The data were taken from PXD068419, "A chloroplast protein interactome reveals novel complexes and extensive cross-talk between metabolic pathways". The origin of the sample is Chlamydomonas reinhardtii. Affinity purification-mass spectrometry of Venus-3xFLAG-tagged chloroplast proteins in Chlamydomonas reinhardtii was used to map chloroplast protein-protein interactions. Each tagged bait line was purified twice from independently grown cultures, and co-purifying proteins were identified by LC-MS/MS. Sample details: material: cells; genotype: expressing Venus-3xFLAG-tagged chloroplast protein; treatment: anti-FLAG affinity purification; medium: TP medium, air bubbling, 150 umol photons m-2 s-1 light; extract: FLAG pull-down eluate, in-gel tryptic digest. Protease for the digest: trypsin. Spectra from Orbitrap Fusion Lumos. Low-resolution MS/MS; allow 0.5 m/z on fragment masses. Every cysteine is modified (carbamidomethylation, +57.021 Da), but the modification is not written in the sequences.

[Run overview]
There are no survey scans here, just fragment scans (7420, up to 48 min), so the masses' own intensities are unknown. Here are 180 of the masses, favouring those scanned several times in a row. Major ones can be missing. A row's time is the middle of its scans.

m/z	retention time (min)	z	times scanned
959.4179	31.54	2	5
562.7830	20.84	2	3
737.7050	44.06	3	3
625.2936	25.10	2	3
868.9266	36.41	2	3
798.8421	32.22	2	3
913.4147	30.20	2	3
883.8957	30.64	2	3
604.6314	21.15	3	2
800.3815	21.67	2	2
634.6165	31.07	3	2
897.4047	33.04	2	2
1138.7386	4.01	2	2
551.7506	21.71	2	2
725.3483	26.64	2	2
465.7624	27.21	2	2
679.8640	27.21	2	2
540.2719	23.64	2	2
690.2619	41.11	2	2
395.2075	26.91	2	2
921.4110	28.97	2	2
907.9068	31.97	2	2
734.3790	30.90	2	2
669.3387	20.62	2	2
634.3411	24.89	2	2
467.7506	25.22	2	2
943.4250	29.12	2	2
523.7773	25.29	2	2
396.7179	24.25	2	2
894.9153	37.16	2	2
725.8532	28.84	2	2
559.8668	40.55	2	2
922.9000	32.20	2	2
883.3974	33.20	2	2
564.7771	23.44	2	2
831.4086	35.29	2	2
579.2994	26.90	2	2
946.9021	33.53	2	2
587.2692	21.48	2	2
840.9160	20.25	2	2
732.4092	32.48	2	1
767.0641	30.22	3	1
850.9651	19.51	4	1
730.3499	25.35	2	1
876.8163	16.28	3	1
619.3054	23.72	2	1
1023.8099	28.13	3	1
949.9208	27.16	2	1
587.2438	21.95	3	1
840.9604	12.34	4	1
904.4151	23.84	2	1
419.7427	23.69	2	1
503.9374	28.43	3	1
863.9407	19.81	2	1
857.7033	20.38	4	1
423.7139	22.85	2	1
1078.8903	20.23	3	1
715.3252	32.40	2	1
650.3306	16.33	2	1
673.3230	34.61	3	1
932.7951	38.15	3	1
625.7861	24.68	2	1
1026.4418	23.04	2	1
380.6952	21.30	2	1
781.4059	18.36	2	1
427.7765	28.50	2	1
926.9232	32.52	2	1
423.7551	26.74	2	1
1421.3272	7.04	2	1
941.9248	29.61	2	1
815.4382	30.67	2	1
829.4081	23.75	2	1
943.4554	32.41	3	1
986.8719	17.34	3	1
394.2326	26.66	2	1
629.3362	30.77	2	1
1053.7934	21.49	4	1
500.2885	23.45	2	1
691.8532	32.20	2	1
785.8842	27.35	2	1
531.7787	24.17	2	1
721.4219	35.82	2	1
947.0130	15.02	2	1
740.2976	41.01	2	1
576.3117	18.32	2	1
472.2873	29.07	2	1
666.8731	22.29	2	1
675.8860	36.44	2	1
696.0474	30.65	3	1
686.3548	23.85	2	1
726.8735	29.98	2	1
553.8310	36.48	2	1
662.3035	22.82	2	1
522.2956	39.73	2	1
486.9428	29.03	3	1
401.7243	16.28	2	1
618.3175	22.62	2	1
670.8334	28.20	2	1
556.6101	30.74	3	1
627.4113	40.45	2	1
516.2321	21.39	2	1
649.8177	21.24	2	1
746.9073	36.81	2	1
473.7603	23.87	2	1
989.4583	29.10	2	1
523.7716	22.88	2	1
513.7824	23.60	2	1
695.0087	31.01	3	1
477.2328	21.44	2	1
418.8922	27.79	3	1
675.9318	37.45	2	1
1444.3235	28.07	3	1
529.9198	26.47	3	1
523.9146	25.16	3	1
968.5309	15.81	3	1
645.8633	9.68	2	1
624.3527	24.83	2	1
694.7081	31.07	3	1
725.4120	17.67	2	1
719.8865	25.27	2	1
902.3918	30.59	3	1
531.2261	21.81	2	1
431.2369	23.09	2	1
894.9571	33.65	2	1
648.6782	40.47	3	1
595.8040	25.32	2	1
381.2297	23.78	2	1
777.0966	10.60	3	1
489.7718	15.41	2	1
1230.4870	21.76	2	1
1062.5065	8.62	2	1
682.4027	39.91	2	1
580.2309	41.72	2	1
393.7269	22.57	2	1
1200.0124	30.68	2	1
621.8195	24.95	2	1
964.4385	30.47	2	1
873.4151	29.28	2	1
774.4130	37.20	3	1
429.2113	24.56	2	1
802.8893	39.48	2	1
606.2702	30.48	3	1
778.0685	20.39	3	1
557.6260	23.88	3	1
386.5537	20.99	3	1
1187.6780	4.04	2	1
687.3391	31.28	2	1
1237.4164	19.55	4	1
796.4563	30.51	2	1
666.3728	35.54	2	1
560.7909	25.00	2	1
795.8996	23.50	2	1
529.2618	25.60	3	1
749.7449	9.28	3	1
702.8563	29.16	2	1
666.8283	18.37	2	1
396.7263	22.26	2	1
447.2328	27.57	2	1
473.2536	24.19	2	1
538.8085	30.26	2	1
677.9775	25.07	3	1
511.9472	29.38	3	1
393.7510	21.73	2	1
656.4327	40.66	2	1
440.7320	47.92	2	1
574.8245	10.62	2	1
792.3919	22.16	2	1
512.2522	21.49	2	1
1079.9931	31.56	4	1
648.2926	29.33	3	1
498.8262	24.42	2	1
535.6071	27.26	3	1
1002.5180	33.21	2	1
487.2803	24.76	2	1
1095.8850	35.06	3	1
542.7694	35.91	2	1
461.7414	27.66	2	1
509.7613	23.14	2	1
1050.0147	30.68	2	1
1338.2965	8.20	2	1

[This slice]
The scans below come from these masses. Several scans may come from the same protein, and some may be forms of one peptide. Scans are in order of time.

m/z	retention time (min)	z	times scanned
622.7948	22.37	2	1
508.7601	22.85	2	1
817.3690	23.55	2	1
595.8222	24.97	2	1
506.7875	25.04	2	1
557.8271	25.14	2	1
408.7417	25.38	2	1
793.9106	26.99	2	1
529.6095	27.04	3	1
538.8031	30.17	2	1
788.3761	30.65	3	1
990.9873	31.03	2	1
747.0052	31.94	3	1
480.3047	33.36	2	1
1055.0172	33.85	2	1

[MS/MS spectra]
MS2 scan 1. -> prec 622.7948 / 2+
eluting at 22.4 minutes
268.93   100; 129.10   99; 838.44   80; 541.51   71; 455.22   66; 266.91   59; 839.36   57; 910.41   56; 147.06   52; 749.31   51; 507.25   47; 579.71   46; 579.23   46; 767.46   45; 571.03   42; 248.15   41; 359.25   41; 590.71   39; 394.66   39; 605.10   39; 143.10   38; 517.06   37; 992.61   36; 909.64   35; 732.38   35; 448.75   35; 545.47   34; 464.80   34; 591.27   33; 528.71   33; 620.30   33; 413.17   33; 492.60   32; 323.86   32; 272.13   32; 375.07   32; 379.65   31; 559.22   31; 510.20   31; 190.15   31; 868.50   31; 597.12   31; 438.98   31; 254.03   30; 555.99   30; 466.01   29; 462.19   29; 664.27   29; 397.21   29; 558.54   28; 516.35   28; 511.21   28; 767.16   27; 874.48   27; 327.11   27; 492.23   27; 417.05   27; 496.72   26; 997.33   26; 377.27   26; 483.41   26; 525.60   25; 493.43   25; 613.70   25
Peak assignments:
y1-H2O 129.10
y1 147.06
y2 248.15
y3 377.27
y8(2+) 455.22
y4 492.23
precursor-H2O(2+) 613.70
y5 620.30
y6 767.46
y7 838.44
b8 868.50
y8 909.64
b9 997.33
Candidate: STM(ox)AAFKDETK [0.99]
From: Ysc84 actin-binding domain-containing protein (CHLRE_12g541550v5, A0A2K3D6V3)

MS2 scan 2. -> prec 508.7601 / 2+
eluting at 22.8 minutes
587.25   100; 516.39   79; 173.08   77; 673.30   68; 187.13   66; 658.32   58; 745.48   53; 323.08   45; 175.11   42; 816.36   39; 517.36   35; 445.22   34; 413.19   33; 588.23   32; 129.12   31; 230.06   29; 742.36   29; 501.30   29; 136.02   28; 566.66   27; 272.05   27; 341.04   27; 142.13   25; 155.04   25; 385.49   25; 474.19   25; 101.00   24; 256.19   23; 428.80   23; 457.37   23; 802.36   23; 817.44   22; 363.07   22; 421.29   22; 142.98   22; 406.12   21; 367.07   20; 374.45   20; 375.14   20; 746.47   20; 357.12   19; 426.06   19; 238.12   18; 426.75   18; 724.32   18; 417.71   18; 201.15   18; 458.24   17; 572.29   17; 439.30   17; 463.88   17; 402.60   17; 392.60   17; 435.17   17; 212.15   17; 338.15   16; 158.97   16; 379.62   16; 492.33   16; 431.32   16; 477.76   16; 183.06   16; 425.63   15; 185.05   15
Peak assignments:
a2 173.08
y1 175.11
b2-H2O 183.06
b2 201.15
b3 272.05
b4-H2O 341.04
y4-NH3 357.12
y5 445.22
b6 501.30
y6 516.39
y6 13C 517.36
b7 572.29
y7 587.25
y7 13C 588.23
y8 658.32
y9 745.48
y9 13C 746.47
y10 816.36
y10 13C 817.44
Candidate: EAASAAAAAAGR [0.99]
From: Amine oxidase domain-containing protein (CHLRE_12g541750v5, A0A2K3D6V1)

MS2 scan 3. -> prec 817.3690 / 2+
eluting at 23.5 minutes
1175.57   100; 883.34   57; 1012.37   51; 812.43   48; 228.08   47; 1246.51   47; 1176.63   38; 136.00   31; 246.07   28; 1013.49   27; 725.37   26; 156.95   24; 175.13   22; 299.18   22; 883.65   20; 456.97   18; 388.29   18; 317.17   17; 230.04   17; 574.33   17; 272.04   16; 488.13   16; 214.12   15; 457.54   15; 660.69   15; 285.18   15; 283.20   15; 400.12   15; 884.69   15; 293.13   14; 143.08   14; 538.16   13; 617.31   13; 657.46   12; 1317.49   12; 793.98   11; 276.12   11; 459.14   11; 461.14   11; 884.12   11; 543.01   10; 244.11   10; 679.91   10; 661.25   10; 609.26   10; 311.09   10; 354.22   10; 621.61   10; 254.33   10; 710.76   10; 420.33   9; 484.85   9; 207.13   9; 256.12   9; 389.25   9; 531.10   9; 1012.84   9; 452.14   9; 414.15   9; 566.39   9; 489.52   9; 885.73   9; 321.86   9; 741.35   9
Peak assignments:
Y immonium 136.00
b2 or y1 175.13
b3-H2O 228.08
b3 246.07
y2 276.12
b4-H2O 299.18
b4 317.17
b5 388.29
b6 459.14
y7 725.37
y8 812.43
y9 883.34
y10 1012.37
y11 1175.57
y11 13C 1176.63
y12 1246.51
y13 1317.49
Candidate: SSAAAAYEASSSSSTTR [0.99]
From: Uncharacterized protein (CHLRE_12g549350v5, A0A2K3D6A0)

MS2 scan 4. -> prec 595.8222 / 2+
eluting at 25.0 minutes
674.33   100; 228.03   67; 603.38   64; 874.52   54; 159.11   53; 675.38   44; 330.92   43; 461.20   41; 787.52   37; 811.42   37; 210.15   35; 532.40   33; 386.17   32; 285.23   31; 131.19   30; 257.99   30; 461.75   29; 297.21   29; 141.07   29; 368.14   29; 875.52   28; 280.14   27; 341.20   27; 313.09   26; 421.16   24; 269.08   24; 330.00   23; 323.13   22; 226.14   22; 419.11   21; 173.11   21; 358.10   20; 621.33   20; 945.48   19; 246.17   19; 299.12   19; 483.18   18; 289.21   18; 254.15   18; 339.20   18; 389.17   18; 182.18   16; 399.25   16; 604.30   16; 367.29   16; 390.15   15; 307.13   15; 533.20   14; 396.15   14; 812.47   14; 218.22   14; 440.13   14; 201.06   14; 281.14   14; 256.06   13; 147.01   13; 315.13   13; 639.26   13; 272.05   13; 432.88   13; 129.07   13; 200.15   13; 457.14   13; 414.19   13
Peak assignments:
a2 131.19
b2-H2O 141.07
y1 147.01
b2 159.11
y2-H2O 200.15
y2 218.22
b3-H2O 228.03
b3 246.17
y3 289.21
b4-H2O 299.12
b5-H2O 386.17
y5 461.20
y6 532.40
y7 603.38
y7 13C 604.30
y8 674.33
y8 13C 675.38
y9 787.52
y10 874.52
y10 13C 875.52
y11 945.48
Candidate: GTSASLAAAATAAK [0.99]
From: Uncharacterized protein (CHLRE_03g162150v5, A0A2K3DWH3)

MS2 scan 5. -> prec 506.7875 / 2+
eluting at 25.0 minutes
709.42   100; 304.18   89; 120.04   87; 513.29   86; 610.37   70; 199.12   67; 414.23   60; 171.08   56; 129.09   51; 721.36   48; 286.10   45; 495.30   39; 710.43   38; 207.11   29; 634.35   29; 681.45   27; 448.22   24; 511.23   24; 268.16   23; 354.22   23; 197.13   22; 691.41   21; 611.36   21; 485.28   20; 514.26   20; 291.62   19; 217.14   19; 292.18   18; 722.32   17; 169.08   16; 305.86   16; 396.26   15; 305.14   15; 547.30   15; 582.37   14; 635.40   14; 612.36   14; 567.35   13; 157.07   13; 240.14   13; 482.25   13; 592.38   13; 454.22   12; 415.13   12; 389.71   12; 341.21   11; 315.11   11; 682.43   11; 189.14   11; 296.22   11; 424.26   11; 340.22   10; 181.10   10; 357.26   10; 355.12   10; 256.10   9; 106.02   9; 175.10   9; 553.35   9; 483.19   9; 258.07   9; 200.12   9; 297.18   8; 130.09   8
Peak assignments:
y1 106.02
a2 129.09
b2 157.07
y2 207.11
a3 258.07
b3-H2O 268.16
b3 286.10
y3 304.18
b4-H2O 396.26
b4 414.23
b4 13C 415.13
y5-H2O 482.25
b5-H2O 495.30
b5 513.29
b5 13C 514.26
b6-H2O 592.38
b6 610.37
b6 13C 611.36
b7-H2O 691.41
b7 709.42
b7 13C 710.43
Candidate: VGEKVPVPTS [0.99]
From: Uncharacterized protein (CHLRE_36g759747v5, A0A2K3CMW5)

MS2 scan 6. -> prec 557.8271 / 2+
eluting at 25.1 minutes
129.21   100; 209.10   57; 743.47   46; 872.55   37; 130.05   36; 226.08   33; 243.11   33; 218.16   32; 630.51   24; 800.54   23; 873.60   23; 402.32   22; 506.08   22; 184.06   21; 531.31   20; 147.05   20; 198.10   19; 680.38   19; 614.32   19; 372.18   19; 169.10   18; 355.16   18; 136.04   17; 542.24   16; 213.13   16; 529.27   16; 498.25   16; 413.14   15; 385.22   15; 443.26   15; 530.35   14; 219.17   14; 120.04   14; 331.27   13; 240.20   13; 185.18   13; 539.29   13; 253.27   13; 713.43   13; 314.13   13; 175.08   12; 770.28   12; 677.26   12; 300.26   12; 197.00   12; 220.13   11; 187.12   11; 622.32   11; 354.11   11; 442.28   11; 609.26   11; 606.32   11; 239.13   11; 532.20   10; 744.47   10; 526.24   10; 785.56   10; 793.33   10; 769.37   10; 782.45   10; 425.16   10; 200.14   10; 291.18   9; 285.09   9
Peak assignments:
y1-H2O 129.21
y1 147.05
y2-H2O 200.14
y2 218.16
b2-NH3 226.08
b2 243.11
y3 331.27
b3-H2O 354.11
b3-NH3 355.16
b3 372.18
y4-NH3 385.22
y4 402.32
y5 531.31
y6 630.51
b6 713.43
y7 743.47
y7 13C 744.47
y8 872.55
y8 13C 873.60
Candidate: NKELVEALAK [0.99]
From: NAD(P) transhydrogenase, mitochondrial (CHLRE_01g054500v5, A8JCP5)

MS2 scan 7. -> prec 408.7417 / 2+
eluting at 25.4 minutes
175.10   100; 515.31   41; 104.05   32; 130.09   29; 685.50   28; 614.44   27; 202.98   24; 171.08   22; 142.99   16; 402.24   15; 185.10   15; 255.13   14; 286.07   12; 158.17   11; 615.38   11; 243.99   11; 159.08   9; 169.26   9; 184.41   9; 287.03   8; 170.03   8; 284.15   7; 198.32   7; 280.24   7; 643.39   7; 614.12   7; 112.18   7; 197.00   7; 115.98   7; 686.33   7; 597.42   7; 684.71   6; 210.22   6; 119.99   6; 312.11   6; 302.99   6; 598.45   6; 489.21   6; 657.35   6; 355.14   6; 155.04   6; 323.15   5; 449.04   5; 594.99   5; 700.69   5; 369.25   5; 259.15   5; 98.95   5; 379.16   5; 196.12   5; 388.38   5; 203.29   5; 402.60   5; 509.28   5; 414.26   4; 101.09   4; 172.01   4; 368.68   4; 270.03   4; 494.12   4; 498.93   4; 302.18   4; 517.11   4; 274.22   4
Peak assignments:
y1-NH3 158.17
y1 or a2 175.10
b2-H2O 185.10
b2 202.98
a3 274.22
b3-H2O 284.15
y2-NH3 286.07
b3 302.18
y3 402.24
y4 515.31
y5 614.44
y5 13C 615.38
y6 685.50
y6 13C 686.33
Candidate: MAVLVQR [0.99]
From: Uncharacterized protein (CHLRE_07g319300v5, A0A2K3DIY0)

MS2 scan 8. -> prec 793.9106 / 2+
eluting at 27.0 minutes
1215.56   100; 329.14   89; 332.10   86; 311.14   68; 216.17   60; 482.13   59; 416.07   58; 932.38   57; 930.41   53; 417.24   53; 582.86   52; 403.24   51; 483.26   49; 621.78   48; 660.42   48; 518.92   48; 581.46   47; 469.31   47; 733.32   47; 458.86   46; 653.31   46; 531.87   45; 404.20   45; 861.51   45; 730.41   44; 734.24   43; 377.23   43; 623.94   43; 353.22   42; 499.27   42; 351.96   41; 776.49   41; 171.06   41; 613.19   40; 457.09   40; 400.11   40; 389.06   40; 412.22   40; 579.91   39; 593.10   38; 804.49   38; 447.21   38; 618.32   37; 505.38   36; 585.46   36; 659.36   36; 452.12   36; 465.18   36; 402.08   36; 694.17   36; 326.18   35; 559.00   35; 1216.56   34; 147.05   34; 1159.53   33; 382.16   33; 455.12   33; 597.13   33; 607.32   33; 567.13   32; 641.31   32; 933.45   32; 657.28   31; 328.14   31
Peak assignments:
y1 147.05
b2 216.17
b3-H2O 311.14
b3 329.14
y4 332.10
y5 403.24
b5 499.27
b7 657.28
y9 659.36
y10 730.41
y12 930.41
y15 1159.53
Candidate: NTLVASAAEAGGAAAGAGK [0.99]
From: Uncharacterized protein (CHLRE_36g759747v5, A0A2K3CMW5)

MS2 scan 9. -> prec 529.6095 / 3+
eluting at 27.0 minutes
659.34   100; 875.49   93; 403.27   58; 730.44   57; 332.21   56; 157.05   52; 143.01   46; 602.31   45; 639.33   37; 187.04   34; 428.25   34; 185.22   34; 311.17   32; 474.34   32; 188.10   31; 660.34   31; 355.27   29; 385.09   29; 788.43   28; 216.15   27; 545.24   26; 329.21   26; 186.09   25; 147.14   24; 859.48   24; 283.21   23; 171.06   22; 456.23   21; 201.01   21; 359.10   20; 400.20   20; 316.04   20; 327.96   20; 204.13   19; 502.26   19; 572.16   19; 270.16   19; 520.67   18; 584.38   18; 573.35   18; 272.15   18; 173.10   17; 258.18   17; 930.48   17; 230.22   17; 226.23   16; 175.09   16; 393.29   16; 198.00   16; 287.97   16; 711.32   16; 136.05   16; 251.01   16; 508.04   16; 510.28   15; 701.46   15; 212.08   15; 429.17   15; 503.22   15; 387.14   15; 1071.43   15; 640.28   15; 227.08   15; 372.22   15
The same neutral mass as scan 8, at another charge and at about the same time. Recurring here: that scan's b2, b3, y1, y4, y5, y9, y10 and y12.
Peak assignments:
y1 147.14
y2 204.13
b2 216.15
y3-NH3 258.18
b3-H2O 311.17
b3 329.21
y4 332.21
y5 403.27
b4 428.25
y6 474.34
y7 545.24
y8 602.31
b7-H2O 639.33
b7-H2O 13C 640.28
y9 659.34
y9 13C 660.34
y10 730.44
y11 859.48
y12 930.48
Candidate: NTLVASAAEAGGAAAGAGK [0.99]
From: Uncharacterized protein (CHLRE_36g759747v5, A0A2K3CMW5)

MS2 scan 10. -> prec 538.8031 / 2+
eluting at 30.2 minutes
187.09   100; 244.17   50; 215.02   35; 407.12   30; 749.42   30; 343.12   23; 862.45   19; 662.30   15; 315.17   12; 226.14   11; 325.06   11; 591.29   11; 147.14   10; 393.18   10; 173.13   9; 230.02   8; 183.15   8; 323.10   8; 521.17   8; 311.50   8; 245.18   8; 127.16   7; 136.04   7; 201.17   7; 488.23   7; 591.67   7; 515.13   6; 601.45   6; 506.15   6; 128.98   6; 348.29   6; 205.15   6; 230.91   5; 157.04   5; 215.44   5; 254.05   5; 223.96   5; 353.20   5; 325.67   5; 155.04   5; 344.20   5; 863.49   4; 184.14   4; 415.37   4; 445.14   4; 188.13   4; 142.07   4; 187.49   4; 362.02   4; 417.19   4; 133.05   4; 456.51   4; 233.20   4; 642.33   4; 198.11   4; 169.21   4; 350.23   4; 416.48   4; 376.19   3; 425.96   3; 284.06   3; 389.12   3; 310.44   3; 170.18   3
Peak assignments:
Y immonium 136.04
y1 147.14
a2 187.09
b2 215.02
y2-H2O 226.14
y2 244.17
y3-H2O 389.12
y3 407.12
y5 591.29
a7 642.33
y6 662.30
y7 749.42
y8 862.45
y8 13C 863.49
Candidate: DVLSAALYPK [0.99]
From: Uncharacterized protein (CHLRE_06g258700v5, A0A2K3DMK8)

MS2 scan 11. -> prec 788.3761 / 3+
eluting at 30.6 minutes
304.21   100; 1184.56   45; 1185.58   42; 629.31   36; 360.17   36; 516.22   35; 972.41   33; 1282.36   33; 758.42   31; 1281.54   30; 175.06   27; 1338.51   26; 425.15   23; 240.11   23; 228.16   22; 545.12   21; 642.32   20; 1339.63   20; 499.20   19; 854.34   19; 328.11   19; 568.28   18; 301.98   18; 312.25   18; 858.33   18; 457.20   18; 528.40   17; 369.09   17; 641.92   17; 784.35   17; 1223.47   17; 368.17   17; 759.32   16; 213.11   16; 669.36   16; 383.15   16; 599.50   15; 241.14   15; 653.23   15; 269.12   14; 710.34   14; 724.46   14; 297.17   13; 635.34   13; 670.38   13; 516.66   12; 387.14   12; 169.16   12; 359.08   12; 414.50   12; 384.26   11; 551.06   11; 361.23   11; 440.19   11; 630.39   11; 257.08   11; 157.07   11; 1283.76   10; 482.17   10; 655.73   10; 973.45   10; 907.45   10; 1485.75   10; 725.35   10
Peak assignments:
b2 157.07
y1 175.06
y2 304.21
a6 457.20
y4-NH3 499.20
y4 516.22
y5 629.31
y5 13C 630.39
b8-H2O 635.34
b8 653.23
b9 724.46
y6 758.42
y6 13C 759.32
y8 972.41
y8 13C 973.45
y10 1184.56
y10 13C 1185.58
y11 1281.54
y12 1338.51
y12 13C 1339.63
y13 1485.75
Candidate: GVEGAAPAAPGFGPPDDVELPDER [0.99]
From: Uncharacterized protein (CHLRE_36g759747v5, A0A2K3CMW5)

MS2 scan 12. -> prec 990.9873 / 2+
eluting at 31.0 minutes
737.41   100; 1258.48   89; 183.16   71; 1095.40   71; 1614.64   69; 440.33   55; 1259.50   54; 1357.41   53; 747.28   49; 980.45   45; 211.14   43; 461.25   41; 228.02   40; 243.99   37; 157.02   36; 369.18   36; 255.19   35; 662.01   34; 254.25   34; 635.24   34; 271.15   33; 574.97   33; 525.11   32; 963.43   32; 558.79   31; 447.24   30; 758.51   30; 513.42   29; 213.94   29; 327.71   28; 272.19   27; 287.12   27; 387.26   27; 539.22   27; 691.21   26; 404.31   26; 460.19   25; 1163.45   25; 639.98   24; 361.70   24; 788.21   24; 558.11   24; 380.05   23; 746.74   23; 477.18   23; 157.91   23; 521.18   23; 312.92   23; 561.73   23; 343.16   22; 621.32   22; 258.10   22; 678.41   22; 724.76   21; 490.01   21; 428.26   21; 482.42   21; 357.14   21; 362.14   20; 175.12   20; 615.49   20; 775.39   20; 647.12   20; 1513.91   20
Peak assignments:
b2 157.02
y1 175.12
b3 254.25
y4 404.31
y5 461.25
b6 525.11
y10-H2O(2+) 539.22
y7 737.41
y9 980.45
y10 1095.40
y11 1258.48
y11 13C 1259.50
y12 1357.41
y15 1614.64
Candidate: GVPLTGVVYDQDLYGGGDR [0.99]
From: Uncharacterized protein (CHLRE_12g494100v5, A0A2K3D1T9)

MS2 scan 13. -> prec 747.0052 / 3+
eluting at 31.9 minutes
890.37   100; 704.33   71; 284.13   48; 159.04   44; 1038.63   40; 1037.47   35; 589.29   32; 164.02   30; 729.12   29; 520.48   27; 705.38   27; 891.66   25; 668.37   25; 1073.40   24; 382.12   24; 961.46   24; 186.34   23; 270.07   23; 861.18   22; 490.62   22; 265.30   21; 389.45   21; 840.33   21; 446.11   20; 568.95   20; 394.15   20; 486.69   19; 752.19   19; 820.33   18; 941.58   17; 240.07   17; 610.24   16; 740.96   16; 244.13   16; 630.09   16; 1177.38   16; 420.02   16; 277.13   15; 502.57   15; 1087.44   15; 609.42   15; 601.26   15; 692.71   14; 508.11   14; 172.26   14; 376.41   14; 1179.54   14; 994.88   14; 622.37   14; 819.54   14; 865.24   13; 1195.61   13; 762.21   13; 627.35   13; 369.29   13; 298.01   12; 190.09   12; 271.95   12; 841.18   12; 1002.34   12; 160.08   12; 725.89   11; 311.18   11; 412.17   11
Peak assignments:
W immonium 159.04
y5 589.29
b5 601.26
y6 704.33
y6 13C 705.38
precursor-H2O(3+) 740.96
y14(2+) 820.33
y8 890.37
y9 1037.47
y18(2+) 1038.63
y11 1195.61
Candidate: YHDGQQEWGTFADDLSTLR [0.99]
From: Uncharacterized protein (CHLRE_03g162150v5, A0A2K3DWH3)

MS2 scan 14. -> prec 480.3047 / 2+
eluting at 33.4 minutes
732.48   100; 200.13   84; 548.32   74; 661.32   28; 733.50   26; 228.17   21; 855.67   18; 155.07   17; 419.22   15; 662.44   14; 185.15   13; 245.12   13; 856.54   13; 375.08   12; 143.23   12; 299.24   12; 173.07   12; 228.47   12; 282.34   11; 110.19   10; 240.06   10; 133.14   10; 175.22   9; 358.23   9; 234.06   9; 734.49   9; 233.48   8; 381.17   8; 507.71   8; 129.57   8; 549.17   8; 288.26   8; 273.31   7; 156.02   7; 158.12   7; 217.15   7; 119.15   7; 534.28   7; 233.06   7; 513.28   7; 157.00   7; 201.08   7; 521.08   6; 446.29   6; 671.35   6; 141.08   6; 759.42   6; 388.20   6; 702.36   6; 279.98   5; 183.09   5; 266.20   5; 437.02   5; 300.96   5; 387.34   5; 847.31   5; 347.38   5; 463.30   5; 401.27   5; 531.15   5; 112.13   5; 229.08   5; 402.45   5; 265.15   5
Peak assignments:
y1-NH3 158.12
y1 175.22
a2 200.13
b2 228.17
b3-NH3 282.34
y2 288.26
b3 299.24
y4 548.32
y4 13C 549.17
y5 661.32
y5 13C 662.44
y6 732.48
y6 13C 733.50
Candidate: NLAIIFLR [0.95]
From: J domain-containing protein (CHLRE_02g110250v5, A0A2K3E2V5)

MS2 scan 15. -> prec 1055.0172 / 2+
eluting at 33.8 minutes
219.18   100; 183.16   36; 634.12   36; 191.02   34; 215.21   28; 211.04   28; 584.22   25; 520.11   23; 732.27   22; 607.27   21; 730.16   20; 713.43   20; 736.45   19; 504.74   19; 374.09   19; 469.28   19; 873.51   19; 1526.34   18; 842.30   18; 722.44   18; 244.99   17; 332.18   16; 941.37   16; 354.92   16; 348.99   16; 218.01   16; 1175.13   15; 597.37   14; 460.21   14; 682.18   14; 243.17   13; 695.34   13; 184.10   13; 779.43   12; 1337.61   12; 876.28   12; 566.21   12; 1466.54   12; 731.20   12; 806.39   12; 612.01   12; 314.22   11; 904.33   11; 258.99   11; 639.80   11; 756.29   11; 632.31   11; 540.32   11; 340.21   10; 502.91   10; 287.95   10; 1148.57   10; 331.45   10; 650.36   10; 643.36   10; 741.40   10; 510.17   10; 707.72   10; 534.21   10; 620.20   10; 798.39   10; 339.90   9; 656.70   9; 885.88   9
Peak assignments:
a2 191.02
y2 218.01
b2 219.18
b3-H2O or y3-NH3 314.22
y3 331.45
b3 332.18
y4 460.21
y5 607.27
b6 643.36
y6 736.45
a8 873.51
y11 1337.61
y12 1466.54
Candidate: AFLTPLEEDEEVEFEIAK [0.99]
From: Uncharacterized protein (CHLRE_06g258700v5, A0A2K3DMK8)

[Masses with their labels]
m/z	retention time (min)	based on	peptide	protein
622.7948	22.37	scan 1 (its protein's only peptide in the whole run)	STM(ox)AAFKDETK	Ysc84 actin-binding domain-containing protein (A0A2K3D6V3) (rests on one peptide)
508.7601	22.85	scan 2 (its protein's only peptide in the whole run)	EAASAAAAAAGR	Amine oxidase domain-containing protein (A0A2K3D6V1) (rests on one peptide)
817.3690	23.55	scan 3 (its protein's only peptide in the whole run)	SSAAAAYEASSSSSTTR	Uncharacterized protein (A0A2K3D6A0) (rests on one peptide)
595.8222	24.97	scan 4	GTSASLAAAATAAK	Uncharacterized protein (A0A2K3DWH3)
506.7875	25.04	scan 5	VGEKVPVPTS	Uncharacterized protein (A0A2K3CMW5)
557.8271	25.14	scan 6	NKELVEALAK	NAD(P) transhydrogenase, mitochondrial (A8JCP5)
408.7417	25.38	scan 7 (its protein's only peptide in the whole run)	MAVLVQR	Uncharacterized protein (A0A2K3DIY0) (rests on one peptide)
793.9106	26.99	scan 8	NTLVASAAEAGGAAAGAGK	Uncharacterized protein (A0A2K3CMW5)
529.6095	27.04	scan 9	NTLVASAAEAGGAAAGAGK	Uncharacterized protein (A0A2K3CMW5)
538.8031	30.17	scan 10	DVLSAALYPK	Uncharacterized protein (A0A2K3DMK8)
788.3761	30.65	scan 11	GVEGAAPAAPGFGPPDDVELPDER	Uncharacterized protein (A0A2K3CMW5)
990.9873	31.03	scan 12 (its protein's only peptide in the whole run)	GVPLTGVVYDQDLYGGGDR	Uncharacterized protein (A0A2K3D1T9) (rests on one peptide)
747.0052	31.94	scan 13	YHDGQQEWGTFADDLSTLR	Uncharacterized protein (A0A2K3DWH3)
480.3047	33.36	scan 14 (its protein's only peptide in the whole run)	NLAIIFLR	J domain-containing protein (A0A2K3E2V5) (rests on one peptide)
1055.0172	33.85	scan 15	AFLTPLEEDEEVEFEIAK	Uncharacterized protein (A0A2K3DMK8)

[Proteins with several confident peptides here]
- Scans 4 and 13: 2 peptides of Uncharacterized protein (CHLRE_03g162150v5, A0A2K3DWH3). These scans cover residues 648-661 and 1332-1350 of its 2041 residues.
- Scans 5, 8, 9 and 11: 3 peptides of Uncharacterized protein (CHLRE_36g759747v5, A0A2K3CMW5). These scans cover residues 64-87 and 162-190 of its 190 residues.
- Scans 10 and 15: 2 peptides of Uncharacterized protein (CHLRE_06g258700v5, A0A2K3DMK8). These scans cover residues 736-745 and 768-785 of its 946 residues.